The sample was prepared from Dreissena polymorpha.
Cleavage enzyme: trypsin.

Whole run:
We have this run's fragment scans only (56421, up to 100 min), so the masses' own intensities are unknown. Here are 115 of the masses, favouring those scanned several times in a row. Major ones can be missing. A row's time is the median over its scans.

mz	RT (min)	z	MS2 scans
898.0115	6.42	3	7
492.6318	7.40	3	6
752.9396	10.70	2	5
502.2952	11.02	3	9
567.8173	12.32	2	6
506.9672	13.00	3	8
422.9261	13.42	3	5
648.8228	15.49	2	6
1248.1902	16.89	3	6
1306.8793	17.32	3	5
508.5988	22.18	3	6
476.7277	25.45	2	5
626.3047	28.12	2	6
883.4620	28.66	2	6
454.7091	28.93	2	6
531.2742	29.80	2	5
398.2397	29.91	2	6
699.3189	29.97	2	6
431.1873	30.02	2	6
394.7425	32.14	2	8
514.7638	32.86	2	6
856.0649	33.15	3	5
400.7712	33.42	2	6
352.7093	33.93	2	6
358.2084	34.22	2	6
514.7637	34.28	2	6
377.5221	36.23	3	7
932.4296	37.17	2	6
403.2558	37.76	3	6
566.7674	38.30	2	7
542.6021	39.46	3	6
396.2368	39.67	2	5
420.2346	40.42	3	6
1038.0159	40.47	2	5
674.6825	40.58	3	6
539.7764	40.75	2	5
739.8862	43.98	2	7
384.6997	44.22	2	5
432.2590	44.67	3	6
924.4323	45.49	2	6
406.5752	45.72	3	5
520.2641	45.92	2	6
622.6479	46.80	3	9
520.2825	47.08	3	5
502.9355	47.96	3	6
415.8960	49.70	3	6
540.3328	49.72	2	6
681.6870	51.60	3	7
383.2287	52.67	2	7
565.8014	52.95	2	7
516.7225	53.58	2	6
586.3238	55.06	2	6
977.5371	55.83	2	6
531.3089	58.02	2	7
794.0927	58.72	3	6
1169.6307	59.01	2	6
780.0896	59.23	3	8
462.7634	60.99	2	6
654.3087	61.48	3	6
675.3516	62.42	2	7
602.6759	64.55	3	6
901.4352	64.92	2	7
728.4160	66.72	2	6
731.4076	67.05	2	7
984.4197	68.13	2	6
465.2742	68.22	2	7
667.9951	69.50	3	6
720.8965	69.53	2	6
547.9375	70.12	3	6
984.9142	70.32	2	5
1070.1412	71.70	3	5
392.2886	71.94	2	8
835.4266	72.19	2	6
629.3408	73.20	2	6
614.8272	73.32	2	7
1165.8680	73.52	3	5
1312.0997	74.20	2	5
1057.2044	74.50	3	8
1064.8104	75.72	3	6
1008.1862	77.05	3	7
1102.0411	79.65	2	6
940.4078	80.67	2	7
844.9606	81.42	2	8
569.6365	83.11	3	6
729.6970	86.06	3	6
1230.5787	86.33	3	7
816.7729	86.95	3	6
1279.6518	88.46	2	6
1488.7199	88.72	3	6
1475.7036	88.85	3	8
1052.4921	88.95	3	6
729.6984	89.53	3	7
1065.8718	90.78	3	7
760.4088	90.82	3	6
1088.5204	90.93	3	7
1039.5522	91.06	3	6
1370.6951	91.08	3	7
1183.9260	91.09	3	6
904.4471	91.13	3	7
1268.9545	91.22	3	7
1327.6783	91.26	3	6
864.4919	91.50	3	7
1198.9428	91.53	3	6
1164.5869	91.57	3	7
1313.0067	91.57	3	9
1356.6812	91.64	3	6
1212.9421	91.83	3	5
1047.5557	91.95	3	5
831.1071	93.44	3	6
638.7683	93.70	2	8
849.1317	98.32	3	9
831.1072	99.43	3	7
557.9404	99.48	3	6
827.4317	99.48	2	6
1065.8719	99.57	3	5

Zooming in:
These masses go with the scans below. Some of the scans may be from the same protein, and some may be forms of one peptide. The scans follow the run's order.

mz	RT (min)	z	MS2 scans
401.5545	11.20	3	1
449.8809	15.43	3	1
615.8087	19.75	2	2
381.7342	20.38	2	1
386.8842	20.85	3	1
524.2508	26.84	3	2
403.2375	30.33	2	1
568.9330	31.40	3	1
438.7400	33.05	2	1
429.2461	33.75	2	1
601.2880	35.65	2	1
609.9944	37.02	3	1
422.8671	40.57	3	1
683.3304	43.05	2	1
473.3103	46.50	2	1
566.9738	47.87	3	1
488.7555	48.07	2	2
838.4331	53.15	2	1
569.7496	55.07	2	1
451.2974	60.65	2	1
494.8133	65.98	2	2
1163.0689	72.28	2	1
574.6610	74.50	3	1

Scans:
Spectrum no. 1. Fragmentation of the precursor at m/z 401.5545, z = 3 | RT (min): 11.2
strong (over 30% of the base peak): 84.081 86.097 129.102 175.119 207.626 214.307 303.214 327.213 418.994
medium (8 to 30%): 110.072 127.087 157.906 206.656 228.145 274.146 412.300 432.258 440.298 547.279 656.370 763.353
Peak labels: 84.081 imm K-NH3; 86.097 imm L/I; 175.119 y1; 207.626 y3-H2O^2+; 228.145 b2; 274.146 y4^2+; 303.214 y2; 327.213 b3; 412.300 a4; 432.258 y3; 440.298 b4; 547.279 y4; 656.370 b6; 763.353 y6
Proposed peptide: ARVITDDEKR (prob. 0.99)
Protein: 60S ribosomal protein L13 (DPMN_177720, A0A9D4IKG3)

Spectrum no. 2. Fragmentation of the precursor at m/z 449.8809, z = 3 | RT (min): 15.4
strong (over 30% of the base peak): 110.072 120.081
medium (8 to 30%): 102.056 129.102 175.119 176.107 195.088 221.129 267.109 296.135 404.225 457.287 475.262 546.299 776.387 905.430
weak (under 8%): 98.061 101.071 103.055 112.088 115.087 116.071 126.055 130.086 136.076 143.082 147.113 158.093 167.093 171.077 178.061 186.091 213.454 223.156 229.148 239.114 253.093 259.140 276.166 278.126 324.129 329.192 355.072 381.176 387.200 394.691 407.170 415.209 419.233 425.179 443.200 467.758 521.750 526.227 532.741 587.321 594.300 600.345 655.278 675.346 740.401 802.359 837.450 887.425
Peak labels: 101.071 imm Q; 102.056 imm E; 110.072 imm H; 112.088 imm R-NH3; 115.087 internal AA-CO; 120.081 imm F; 143.082 internal AA; 158.093 y1-NH3; 167.093 internal GH-CO; 175.119 y1; 195.088 internal GH; 221.129 a2; 239.114 internal HE-CO; 259.140 y2-NH3; 267.109 internal HE; 276.166 y2; 278.126 internal TGH-H2O; 296.135 internal TGH; 324.129 internal GHE; 387.200 y3-NH3; 404.225 y3; 415.209 a4; 425.179 internal TGHE; 443.200 b4; 475.262 y4; 521.750 y9^2+; 546.299 y5; 655.278 b6-H2O; 675.346 y6; 776.387 y7; 887.425 y8-H2O; 905.430 y8
Proposed peptide: FTGHETEAAQTR (prob. 0.99)
Protein: Serpin domain-containing protein (DPMN_055935, A0A9D4HR26)

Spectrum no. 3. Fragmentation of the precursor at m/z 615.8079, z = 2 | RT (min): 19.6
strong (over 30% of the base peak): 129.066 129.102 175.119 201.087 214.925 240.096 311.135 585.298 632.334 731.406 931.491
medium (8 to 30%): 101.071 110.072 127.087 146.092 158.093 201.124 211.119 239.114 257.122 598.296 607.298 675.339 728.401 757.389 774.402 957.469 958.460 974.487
Peak labels: 101.071 a1; 158.093 y1-NH3; 175.119 y1; 239.114 b2-H2O; 240.096 b2-NH3; 257.122 b2; 311.135 b3-NH3; 607.298 parent-NH3^2+; 675.339 y5; 757.389 y6-NH3; 774.402 y6; 957.469 y8-NH3; 974.487 y8
Proposed peptide: QQAEVEAEK(carb)R (prob. 0.25)
Protein: Chorein N-terminal domain-containing protein (DPMN_029313, A0A9D4LYH3), if the peptide is right

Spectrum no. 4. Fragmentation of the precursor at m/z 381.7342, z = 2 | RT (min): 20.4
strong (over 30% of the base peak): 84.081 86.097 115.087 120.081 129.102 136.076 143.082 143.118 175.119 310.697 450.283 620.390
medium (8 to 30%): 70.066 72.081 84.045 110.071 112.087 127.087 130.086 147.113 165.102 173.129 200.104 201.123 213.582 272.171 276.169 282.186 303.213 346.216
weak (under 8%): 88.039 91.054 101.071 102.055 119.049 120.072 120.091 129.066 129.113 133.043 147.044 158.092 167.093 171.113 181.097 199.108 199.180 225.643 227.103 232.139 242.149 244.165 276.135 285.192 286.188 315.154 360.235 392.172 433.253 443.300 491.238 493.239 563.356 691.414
Peak labels: 84.081 imm K-NH3; 86.097 imm L/I; 101.071 internal AG-CO; 112.087 imm R-NH3; 115.087 a2; 120.081 imm F; 129.066 internal AG; 129.113 imm R; 143.082 b2; 143.118 internal GI-CO; 158.092 y1-NH3; 171.113 internal GI; 175.119 y1; 200.104 b3; 242.149 internal AGI; 276.169 internal FK; 282.186 y4^2+; 286.188 y2-NH3; 303.213 y2; 310.697 y5^2+; 346.216 y6^2+; 433.253 y3-NH3; 450.283 y3; 620.390 y5
Proposed peptide: AAGIFKR (prob. 0.99)
Protein: 60S ribosomal protein L13 (DPMN_177720, A0A9D4IKG3)

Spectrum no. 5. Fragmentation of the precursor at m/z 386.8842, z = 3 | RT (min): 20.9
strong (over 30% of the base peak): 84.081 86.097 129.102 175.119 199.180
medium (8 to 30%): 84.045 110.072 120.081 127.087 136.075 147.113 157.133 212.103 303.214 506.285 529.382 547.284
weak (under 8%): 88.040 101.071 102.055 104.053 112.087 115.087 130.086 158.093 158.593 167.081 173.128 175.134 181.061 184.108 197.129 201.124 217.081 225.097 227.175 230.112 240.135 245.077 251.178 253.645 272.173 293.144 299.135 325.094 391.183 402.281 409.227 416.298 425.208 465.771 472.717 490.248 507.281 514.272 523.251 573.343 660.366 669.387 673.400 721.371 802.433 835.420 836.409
Peak labels: 84.045 imm Q-NH3; 86.097 imm L/I; 101.071 imm Q; 110.072 imm H; 112.087 imm R-NH3; 158.093 y1-NH3; 175.119 y1; 184.108 internal PN-CO; 199.180 a2; 212.103 internal PN; 227.175 b2; 253.645 y4^2+; 299.135 internal PNS; 409.227 y3; 506.285 y4; 514.272 y9-H2O^2+; 721.371 y6; 835.420 y7
Proposed peptide: IIPNSQPPHR (prob. 0.60)
Protein: tRNA selenocysteine-associated protein 1 (DPMN_084355, A0A9D3YAW1), if the peptide is right

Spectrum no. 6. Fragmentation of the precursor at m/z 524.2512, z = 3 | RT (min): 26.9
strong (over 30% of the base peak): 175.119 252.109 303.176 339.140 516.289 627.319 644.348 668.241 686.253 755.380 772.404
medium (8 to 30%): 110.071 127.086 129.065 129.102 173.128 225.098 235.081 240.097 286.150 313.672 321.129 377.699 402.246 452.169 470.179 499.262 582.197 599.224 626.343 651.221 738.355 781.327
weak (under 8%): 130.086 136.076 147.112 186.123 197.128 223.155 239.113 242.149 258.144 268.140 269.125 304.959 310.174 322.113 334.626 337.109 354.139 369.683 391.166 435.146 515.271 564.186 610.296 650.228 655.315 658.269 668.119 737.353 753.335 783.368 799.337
Peak labels: 110.071 imm H; 175.119 y1; 225.098 internal HS; 235.081 b2-NH3; 242.149 internal LQ; 252.109 b2; 286.150 y2-NH3; 303.176 y2; 321.129 b3-H2O; 322.113 b3-NH3; 334.626 b6-H2O^2+; 339.140 b3; 391.166 b7-H2O^2+; 402.246 y3; 452.169 b4-H2O; 470.179 b4; 499.262 y4-NH3; 516.289 y4; 582.197 b5-NH3; 599.224 b5; 627.319 y5-NH3; 644.348 y5; 668.241 b6-H2O; 686.253 b6; 755.380 y6-NH3; 772.404 y6; 781.327 b7-H2O; 799.337 b7
Proposed peptide: NHSMESLQQNVQR (prob. 0.99)
Protein: 60S ribosomal protein L13 (DPMN_177720, A0A9D4IKG3)

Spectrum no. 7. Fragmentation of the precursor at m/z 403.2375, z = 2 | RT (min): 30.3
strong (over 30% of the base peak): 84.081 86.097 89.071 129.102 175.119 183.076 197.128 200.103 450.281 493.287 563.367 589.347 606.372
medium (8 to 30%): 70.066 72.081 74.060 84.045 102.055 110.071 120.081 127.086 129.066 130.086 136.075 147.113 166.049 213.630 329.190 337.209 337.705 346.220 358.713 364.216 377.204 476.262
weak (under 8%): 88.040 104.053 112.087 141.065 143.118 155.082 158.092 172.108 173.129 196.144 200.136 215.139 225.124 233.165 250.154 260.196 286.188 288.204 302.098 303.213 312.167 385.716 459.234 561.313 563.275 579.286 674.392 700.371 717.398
Relative to scan 4, the neutral mass is about 43.01 Da heavier. Shared peaks include that scan's b3 and y1. Shifted by that mass: scan 4's y2 to 346.220, y3 to 493.287.
Peak labels: 86.097 imm L/I; 112.087 imm R-NH3; 120.081 imm F; 158.092 y1-NH3; 172.108 a3; 175.119 y1; 200.103 b3; 329.190 y2-NH3; 346.220 y2; 476.262 y3-NH3; 493.287 y3; 589.347 y4-NH3; 606.372 y4; 717.398 y6-NH3
Proposed peptide: AAGIFK(carb)R (prob. 0.80); or AGAIFK(carb)R (prob. 0.05)
Protein: 60S ribosomal protein L13 (DPMN_177720, A0A9D4IKG3), if the peptide is right

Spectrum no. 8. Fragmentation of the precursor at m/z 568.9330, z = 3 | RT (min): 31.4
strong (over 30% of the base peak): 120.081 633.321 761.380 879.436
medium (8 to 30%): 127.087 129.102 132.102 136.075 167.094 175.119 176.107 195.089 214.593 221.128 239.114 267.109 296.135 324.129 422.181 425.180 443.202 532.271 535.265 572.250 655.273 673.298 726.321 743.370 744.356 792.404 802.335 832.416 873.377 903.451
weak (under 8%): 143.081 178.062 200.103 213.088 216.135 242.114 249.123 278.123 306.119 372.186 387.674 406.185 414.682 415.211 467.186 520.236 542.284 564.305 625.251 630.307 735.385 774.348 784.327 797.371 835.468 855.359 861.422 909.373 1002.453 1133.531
Against scan 2, the neutral mass is about 357.16 Da heavier. The peaks in common include that scan's b4. Shifted by that mass: scan 2's y1 to 532.271 (y4 here), y2 to 633.321 (y5 here), y3 to 761.380 (y6 here), y4 to 832.416 (y7 here), y5 to 903.451 (y8 here).
Peak labels: 120.081 imm F; 132.102 y1; 143.081 internal AA; 167.094 internal GH-CO; 195.089 internal GH; 200.103 internal AQ; 221.128 a2; 239.114 internal HE-CO; 249.123 b2; 267.109 internal HE; 278.123 internal TGH-H2O; 296.135 internal TGH; 306.119 internal GHE-H2O; 324.129 internal GHE; 372.186 y6-H2O^2+; 415.211 a4; 425.180 internal TGHE; 443.202 b4; 532.271 y4; 572.250 b5; 633.321 y5; 655.273 b6-H2O; 673.298 b6; 743.370 y6-H2O; 744.356 y6-NH3; 761.380 y6; 784.327 b7-H2O; 802.335 b7; 832.416 y7; 855.359 b8-H2O; 873.377 b8; 903.451 y8; 1133.531 y10
Proposed peptide: FTGHETEAAQTRDEL (prob. 0.99)
Protein: Serpin domain-containing protein (DPMN_055935, A0A9D4HR26)

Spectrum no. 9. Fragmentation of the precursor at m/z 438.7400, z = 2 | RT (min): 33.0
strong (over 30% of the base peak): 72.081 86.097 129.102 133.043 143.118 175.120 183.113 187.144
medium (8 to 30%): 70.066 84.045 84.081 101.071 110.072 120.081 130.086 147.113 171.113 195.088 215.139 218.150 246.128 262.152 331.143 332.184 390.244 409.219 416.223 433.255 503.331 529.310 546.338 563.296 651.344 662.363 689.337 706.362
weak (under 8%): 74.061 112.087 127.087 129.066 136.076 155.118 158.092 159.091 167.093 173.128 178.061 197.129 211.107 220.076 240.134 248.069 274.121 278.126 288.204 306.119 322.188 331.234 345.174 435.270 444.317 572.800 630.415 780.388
Peak labels: 86.097 imm L/I; 112.087 imm R-NH3; 133.043 imm C(cam); 143.118 a2; 158.092 y1-NH3; 171.113 b2; 175.120 y1; 262.152 y2; 331.143 b3; 345.174 y5-NH3^2+; 416.223 y3-NH3; 433.255 y3; 529.310 y4-NH3; 546.338 y4; 689.337 y5-NH3; 706.362 y5
Proposed peptide: GLC(cam)LK(carb)SR (prob. 0.90)
Protein: Serine/threonine-protein phosphatase (DPMN_009335, A0A9D4N0A9)

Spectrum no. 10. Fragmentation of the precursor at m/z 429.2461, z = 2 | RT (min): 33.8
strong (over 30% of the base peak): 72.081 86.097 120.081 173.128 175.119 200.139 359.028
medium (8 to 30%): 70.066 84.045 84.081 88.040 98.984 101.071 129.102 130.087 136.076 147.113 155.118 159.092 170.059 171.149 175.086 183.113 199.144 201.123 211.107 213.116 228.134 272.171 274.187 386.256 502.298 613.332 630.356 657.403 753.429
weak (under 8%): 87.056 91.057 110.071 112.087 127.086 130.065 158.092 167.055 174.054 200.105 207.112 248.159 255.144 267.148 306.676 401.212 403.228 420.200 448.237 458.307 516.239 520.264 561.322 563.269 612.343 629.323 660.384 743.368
Peak labels: 72.081 imm V; 84.045 imm E-H2O; 86.097 imm L/I; 87.056 a1; 101.071 imm Q; 112.087 imm R-NH3; 158.092 y1-NH3; 175.119 y1; 200.139 a2; 211.107 b2-NH3; 228.134 b2; 274.187 y2; 306.676 y5-H2O^2+; 403.228 y3; 502.298 y4; 612.343 y5-H2O; 613.332 y5-NH3; 630.356 y5
Proposed peptide: NLQVEVR (prob. 0.80); or NLQDLVR (prob. 0.10)
Protein: Chorein N-terminal domain-containing protein (DPMN_029313, A0A9D4LYH3), if the peptide is right

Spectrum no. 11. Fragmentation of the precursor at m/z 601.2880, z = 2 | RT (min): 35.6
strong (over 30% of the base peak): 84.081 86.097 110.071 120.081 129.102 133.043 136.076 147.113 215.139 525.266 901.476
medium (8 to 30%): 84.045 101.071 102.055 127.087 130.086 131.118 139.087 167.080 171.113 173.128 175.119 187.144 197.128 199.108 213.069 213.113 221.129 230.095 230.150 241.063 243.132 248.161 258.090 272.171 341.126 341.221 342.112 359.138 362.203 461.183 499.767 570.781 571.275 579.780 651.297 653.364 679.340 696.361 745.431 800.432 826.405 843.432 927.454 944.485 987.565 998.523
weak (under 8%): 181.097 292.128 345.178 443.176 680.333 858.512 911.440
Peak labels: 84.081 imm K-NH3; 120.081 imm F; 129.102 y1-H2O; 130.086 y1-NH3; 133.043 a1; 136.076 imm Y; 147.113 y1; 230.095 a2; 230.150 y2-H2O; 248.161 y2; 258.090 b2; 341.126 b3-H2O; 345.178 y3-NH3; 359.138 b3; 362.203 y3; 525.266 y4; 679.340 y5-NH3; 696.361 y5; 826.405 y6-NH3; 843.432 y6; 927.454 y7-NH3; 944.485 y7
Proposed peptide: C(cam)PTFK(carb)YNTK (prob. 0.85)
Protein: 60S ribosomal protein L13 (DPMN_177720, A0A9D4IKG3)

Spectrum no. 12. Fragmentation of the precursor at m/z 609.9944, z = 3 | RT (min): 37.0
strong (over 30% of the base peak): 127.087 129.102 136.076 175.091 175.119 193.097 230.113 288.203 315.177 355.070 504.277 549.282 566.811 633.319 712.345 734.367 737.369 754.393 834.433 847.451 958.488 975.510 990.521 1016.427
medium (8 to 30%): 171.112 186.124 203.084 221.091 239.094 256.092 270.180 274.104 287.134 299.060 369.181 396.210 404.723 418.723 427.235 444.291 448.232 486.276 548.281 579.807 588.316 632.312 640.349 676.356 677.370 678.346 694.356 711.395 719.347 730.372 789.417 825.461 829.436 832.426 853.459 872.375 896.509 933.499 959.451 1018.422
Peak labels: 175.119 y1; 288.203 y2; 315.177 b3; 418.723 b8-NH3^2+; 427.235 b8^2+; 504.277 y4; 633.319 y5; 640.349 b6; 734.367 y6; 737.369 b7-NH3; 754.393 b7; 829.436 y7-H2O; 847.451 y7; 853.459 b8; 958.488 y8-NH3; 975.510 y8
Proposed peptide: GTRPGK(carb)NVQLTESEIR (prob. 0.85)
Protein: Serine/threonine-protein phosphatase (DPMN_009335, A0A9D4N0A9)

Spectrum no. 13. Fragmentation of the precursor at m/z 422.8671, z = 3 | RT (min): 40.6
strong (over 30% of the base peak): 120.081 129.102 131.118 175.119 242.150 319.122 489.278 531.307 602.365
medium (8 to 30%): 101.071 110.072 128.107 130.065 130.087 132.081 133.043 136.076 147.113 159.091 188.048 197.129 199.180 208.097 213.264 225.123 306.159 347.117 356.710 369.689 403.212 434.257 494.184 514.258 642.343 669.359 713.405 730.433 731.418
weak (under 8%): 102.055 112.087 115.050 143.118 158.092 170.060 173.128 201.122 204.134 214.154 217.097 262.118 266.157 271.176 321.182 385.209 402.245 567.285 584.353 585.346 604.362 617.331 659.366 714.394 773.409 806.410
Peak labels: 101.071 imm Q; 112.087 imm R-NH3; 120.081 imm F; 129.102 y1-H2O; 130.087 y1-NH3; 133.043 a1; 147.113 y1; 159.091 imm W; 266.157 y4^2+; 319.122 a2; 347.117 b2; 434.257 y3; 494.184 b3; 531.307 y4; 642.343 y5-NH3; 659.366 y5; 773.409 y6
Proposed peptide: C(cam)WFNQPMRK (prob. 0.99)
Protein: 60S ribosomal protein L13 (DPMN_177720, A0A9D4IKG3)

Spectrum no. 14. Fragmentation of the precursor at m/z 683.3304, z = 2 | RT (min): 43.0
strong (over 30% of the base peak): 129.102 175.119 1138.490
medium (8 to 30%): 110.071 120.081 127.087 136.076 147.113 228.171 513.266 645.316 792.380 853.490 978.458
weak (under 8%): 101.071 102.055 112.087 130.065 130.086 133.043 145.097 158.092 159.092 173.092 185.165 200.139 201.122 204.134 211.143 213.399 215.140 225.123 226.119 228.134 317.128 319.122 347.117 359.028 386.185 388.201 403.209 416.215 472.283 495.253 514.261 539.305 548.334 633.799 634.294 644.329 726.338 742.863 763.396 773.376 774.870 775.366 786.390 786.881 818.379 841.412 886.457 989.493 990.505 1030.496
Peak labels: 101.071 imm Q; 112.087 imm R-NH3; 120.081 imm F; 133.043 imm C(cam); 158.092 y1-NH3; 159.092 imm W; 175.119 y1; 211.143 b2-NH3; 228.171 b2; 386.185 y3-NH3; 388.201 b3; 403.209 y3; 633.799 y9^2+; 645.316 y5; 792.380 y6; 978.458 y7; 1138.490 y8
Proposed peptide: VKC(cam)WFNQPMR (prob. 0.99)
Protein: 60S ribosomal protein L13 (DPMN_177720, A0A9D4IKG3)

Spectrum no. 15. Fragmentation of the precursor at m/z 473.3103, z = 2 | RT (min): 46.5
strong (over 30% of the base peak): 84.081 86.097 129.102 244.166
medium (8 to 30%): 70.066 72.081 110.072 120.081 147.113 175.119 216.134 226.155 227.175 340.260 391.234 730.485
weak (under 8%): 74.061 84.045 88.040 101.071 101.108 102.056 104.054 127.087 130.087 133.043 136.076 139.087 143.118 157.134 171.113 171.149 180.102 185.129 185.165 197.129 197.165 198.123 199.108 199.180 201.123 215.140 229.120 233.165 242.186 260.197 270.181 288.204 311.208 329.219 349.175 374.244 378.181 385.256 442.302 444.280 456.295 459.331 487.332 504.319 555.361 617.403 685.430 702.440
Peak labels: 70.066 imm P; 84.081 imm K-NH3; 86.097 imm L/I; 101.108 imm K; 120.081 imm F; 129.102 y1-H2O; 130.087 y1-NH3; 147.113 y1; 198.123 b2-H2O; 199.108 b2-NH3; 199.180 internal LI-CO; 216.134 b2; 226.155 y2-H2O; 227.175 internal LI; 242.186 internal KL; 244.166 y2; 311.208 b3-H2O; 329.219 b3; 340.260 internal LIL; 374.244 internal ILF; 391.234 y3; 442.302 b4; 504.319 y4; 617.403 y5; 685.430 b6-NH3; 730.485 y6
Proposed peptide: SKLILFPK (prob. 0.99)
Protein: 60S ribosomal protein L13 (DPMN_177720, A0A9D4IKG3)

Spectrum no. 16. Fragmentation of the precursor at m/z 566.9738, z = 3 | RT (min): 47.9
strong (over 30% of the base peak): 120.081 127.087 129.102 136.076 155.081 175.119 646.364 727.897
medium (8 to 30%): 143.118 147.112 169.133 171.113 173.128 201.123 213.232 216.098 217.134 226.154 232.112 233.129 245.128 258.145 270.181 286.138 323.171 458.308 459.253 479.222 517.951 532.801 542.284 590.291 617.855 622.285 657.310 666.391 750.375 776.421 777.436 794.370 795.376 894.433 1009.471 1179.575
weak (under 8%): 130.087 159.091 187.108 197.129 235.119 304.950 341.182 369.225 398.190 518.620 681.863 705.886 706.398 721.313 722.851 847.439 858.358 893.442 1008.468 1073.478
Peak labels: 120.081 imm F; 136.076 imm Y; 175.119 y1; 217.134 a2; 245.128 b2; 369.225 y3; 517.951 y15^3+; 532.801 y10^2+; 617.855 y12^2+; 646.364 y13^2+; 666.391 y6; 727.897 y14^2+; 776.421 y15^2+
Proposed peptide: FPYGGLNAGRPVTPPR (prob. 0.99)
Protein: Serine/threonine-protein phosphatase (DPMN_009335, A0A9D4N0A9)

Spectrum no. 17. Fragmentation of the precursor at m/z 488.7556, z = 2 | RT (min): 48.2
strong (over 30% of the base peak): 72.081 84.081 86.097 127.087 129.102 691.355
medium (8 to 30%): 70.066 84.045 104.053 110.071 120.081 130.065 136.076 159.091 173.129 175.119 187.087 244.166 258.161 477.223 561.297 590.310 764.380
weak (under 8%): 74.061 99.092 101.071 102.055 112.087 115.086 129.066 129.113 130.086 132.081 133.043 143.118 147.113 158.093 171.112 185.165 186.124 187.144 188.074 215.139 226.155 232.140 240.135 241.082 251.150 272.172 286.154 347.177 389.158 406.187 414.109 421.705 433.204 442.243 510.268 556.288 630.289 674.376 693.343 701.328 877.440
Peak labels: 72.081 imm V; 74.061 imm T; 86.097 imm L/I; 112.087 imm R-NH3; 129.113 imm R; 133.043 imm C(cam); 158.093 y1-NH3; 159.091 imm W; 175.119 y1; 187.144 internal TI-CO; 215.139 internal TI; 258.161 a2; 286.154 b2; 389.158 y3-NH3; 406.187 y3; 477.223 y4; 590.310 y5; 691.355 y6; 877.440 y7
Proposed peptide: VWTIAC(cam)AR (prob. 0.99)
Protein: Beta'-coat protein (DPMN_161735, A0A9D4IRD0)

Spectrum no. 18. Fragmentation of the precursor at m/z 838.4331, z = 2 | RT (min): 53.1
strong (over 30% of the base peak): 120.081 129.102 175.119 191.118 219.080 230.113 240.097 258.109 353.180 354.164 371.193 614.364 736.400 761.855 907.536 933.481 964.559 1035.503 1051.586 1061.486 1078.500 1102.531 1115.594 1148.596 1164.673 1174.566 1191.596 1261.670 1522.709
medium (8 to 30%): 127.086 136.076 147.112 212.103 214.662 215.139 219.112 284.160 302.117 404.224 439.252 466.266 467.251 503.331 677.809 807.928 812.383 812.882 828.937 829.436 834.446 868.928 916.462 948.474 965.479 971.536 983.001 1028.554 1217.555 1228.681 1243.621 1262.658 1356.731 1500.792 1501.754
Peak labels: 175.119 y1; 219.080 b2; 302.117 b3-H2O; 404.224 y3; 614.364 y5; 829.436 parent-H2O^2+; 907.536 y8-CH4SO; 964.559 y9-CH4SO; 971.536 y8; 1028.554 y9; 1051.586 y10-CH4SO; 1115.594 y10; 1164.673 y11-CH4SO; 1228.681 y11; 1356.731 y12; 1501.754 b14
Proposed peptide: M(ox)ATQLSGPLM(ox)PITQR (prob. 0.99)
Protein: 60S ribosomal protein L13 (DPMN_177720, A0A9D4IKG3)

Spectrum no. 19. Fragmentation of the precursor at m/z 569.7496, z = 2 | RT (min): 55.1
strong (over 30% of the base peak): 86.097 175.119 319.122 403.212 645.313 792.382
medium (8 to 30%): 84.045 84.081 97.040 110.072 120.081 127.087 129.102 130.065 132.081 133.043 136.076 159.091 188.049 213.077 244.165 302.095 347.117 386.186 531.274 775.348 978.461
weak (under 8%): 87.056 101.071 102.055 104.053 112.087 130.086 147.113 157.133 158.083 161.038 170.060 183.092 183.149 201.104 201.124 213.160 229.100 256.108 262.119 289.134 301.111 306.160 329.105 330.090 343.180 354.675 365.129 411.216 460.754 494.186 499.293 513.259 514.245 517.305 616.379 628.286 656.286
Compared with scan 13, the neutral mass is about 128.09 Da lighter. Shared peaks include that scan's b2 and b3. Shifted by that mass: that scan's y3 to 306.160 (y2 here), y4 to 403.212 (y3 here), y5 to 531.274 (y4 here), y6 to 645.313 (y5 here).
Peak labels: 84.045 imm Q-NH3; 87.056 imm N; 101.071 imm Q; 104.053 imm M; 112.087 imm R-NH3; 120.081 imm F; 133.043 a1; 159.091 imm W; 175.119 y1; 201.104 internal PM-CO; 229.100 internal PM; 262.119 internal FN; 289.134 y2-NH3; 306.160 y2; 319.122 a2; 329.105 b2-H2O; 347.117 b2; 386.186 y3-NH3; 403.212 y3; 494.186 b3; 513.259 y4-H2O; 514.245 y4-NH3; 531.274 y4; 628.286 y5-NH3; 645.313 y5; 792.382 y6; 978.461 y7
Proposed peptide: C(cam)WFNQPMR (prob. 0.99)
Protein: 60S ribosomal protein L13 (DPMN_177720, A0A9D4IKG3)

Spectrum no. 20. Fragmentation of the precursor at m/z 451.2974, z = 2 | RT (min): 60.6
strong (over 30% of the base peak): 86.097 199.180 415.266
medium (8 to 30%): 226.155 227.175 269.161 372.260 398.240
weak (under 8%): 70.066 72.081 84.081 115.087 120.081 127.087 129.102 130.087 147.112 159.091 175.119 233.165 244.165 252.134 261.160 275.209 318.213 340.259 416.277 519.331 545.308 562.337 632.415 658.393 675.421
Peak labels: 70.066 imm P; 84.081 imm K-NH3; 86.097 imm L/I; 120.081 imm F; 129.102 y1-H2O; 130.087 y1-NH3; 147.112 y1; 199.180 a2; 227.175 b2; 233.165 internal LF-CO; 261.160 internal LF; 269.161 internal PK(carb); 318.213 y2; 340.259 b3; 398.240 y3-NH3; 415.266 y3; 545.308 y4-NH3; 562.337 y4; 658.393 y5-NH3; 675.421 y5
Proposed peptide: LILFPK(carb)K (prob. 0.90)
Protein: 60S ribosomal protein L13 (DPMN_177720, A0A9D4IKG3)

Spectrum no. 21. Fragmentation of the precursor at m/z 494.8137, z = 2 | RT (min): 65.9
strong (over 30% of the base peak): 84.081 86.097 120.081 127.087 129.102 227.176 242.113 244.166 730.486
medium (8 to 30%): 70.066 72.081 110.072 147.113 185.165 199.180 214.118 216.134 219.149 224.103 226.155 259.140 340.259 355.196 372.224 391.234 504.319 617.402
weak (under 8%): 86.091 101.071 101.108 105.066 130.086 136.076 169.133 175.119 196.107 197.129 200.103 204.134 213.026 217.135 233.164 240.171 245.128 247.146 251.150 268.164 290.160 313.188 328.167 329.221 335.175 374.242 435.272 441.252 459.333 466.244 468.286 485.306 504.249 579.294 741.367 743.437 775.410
Relative to scan 15, the neutral mass is about 43.01 Da heavier. Recurring here: scan 15's y1, y2, y3, y4, y5 and y6. Moved by the same mass: scan 15's b2 to 259.140, b3 to 372.224, b4 to 485.306.
Peak labels: 70.066 imm P; 84.081 imm K-NH3; 86.097 imm L/I; 101.108 imm K; 120.081 imm F; 129.102 y1-H2O; 130.086 y1-NH3; 147.113 y1; 199.180 internal LI-CO; 217.135 internal FP-CO; 226.155 y2-H2O; 227.176 internal LI; 242.113 b2-NH3; 244.166 y2; 245.128 internal FP; 259.140 b2; 340.259 internal LIL; 355.196 b3-NH3; 372.224 b3; 374.242 internal ILF; 391.234 y3; 468.286 b4-NH3; 485.306 b4; 504.319 y4; 617.402 y5; 730.486 y6
Proposed peptide: SK(carb)LILFPK (prob. 0.90)
Protein: 60S ribosomal protein L13 (DPMN_177720, A0A9D4IKG3)

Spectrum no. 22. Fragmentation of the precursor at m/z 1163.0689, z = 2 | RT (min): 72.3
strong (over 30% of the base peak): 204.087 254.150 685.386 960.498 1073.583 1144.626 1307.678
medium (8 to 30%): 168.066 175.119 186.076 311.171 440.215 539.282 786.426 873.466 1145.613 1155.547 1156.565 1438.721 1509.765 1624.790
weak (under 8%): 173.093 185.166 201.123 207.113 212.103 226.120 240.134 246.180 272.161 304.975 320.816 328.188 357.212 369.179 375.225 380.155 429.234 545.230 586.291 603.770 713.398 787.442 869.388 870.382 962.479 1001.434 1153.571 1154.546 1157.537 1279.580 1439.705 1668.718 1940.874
Peak labels: 173.093 b2; 201.123 internal TV; 212.103 internal PN; 246.180 y2; 254.150 b3-H2O; 272.161 b3; 311.171 internal PNV; 328.188 internal VLD; 357.212 y3-H2O; 375.225 y3; 429.234 internal TVLD; 440.215 internal PNVE; 539.282 internal PNVEV; 685.386 y6; 786.426 y7; 869.388 b9-H2O; 870.382 b9-NH3; 873.466 y8; 960.498 y9; 1001.434 b10-NH3; 1073.583 y10; 1144.626 y11; 1154.546 parent-NH3^2+; 1307.678 y12; 1438.721 y13; 1509.765 y14; 1624.790 y15; 1940.874 y18
Proposed peptide: ATVLDNSDAMYAISSTPNVEVK (prob. 0.99)
Protein: Uncharacterized protein (DPMN_015480, A0A9D4NB41)

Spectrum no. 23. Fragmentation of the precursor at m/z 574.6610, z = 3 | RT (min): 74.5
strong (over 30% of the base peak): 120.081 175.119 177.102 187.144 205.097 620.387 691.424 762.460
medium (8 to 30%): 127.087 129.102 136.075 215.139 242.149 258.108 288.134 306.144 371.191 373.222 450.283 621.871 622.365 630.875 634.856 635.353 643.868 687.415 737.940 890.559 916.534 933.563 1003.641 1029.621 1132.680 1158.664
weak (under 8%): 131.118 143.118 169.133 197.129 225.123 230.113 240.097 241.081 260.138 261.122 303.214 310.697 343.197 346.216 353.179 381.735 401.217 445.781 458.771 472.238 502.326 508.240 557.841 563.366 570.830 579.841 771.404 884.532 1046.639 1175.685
Peak labels: no ion series assigned
Proposed peptide: no confident match

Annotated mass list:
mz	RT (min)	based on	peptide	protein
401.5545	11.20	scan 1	ARVITDDEKR	60S ribosomal protein L13 (A0A9D4IKG3)
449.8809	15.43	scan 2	FTGHETEAAQTR	Serpin domain-containing protein (A0A9D4HR26)
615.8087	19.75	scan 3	QQAEVEAEK(carb)R (only a guess)	Chorein N-terminal domain-containing protein (A0A9D4LYH3), if the peptide is right
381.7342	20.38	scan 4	AAGIFKR	60S ribosomal protein L13 (A0A9D4IKG3)
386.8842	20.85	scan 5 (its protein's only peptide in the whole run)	IIPNSQPPHR (uncertain)	tRNA selenocysteine-associated protein 1 (A0A9D3YAW1), if the peptide is right (rests on one peptide)
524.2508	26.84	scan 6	NHSMESLQQNVQR	60S ribosomal protein L13 (A0A9D4IKG3)
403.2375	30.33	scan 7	AAGIFK(carb)R (uncertain)	60S ribosomal protein L13 (A0A9D4IKG3), if the peptide is right
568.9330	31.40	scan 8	FTGHETEAAQTRDEL	Serpin domain-containing protein (A0A9D4HR26)
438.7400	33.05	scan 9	GLC(cam)LK(carb)SR	Serine/threonine-protein phosphatase (A0A9D4N0A9)
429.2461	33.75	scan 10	NLQVEVR (uncertain)	Chorein N-terminal domain-containing protein (A0A9D4LYH3), if the peptide is right
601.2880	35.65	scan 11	C(cam)PTFK(carb)YNTK	60S ribosomal protein L13 (A0A9D4IKG3)
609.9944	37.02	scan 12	GTRPGK(carb)NVQLTESEIR	Serine/threonine-protein phosphatase (A0A9D4N0A9)
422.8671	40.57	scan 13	C(cam)WFNQPMRK	60S ribosomal protein L13 (A0A9D4IKG3)
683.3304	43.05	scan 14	VKC(cam)WFNQPMR	60S ribosomal protein L13 (A0A9D4IKG3)
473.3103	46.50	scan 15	SKLILFPK	60S ribosomal protein L13 (A0A9D4IKG3)
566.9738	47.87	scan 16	FPYGGLNAGRPVTPPR	Serine/threonine-protein phosphatase (A0A9D4N0A9)
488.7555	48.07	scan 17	VWTIAC(cam)AR	Beta'-coat protein (A0A9D4IRD0)
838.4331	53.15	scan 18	M(ox)ATQLSGPLM(ox)PITQR	60S ribosomal protein L13 (A0A9D4IKG3)
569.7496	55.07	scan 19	C(cam)WFNQPMR	60S ribosomal protein L13 (A0A9D4IKG3)
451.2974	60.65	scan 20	LILFPK(carb)K	60S ribosomal protein L13 (A0A9D4IKG3)
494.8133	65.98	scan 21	SK(carb)LILFPK	60S ribosomal protein L13 (A0A9D4IKG3)
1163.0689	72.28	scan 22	ATVLDNSDAMYAISSTPNVEVK	Uncharacterized protein (A0A9D4NB41)
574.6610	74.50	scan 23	unlabelled	-

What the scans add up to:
- Scans 1, 4, 6, 11, 13, 14, 15, 18, 19, 20 and 21: 10 peptides of 60S ribosomal protein L13 (DPMN_177720, A0A9D4IKG3). These scans cover residues 22-32, 61-69, 83-89, 104-116, 122-130, 146-160 and 166-175 of its 219 residues. Scan 7 may belong here too.
- Scans 2 and 8: 2 peptides of Serpin domain-containing protein (DPMN_055935, A0A9D4HR26). These scans cover residues 369-383 of its 383 residues.
- Scans 9, 12 and 16: 3 peptides of Serine/threonine-protein phosphatase (DPMN_009335, A0A9D4N0A9). These scans cover residues 21-43 and 304-319 of its 328 residues.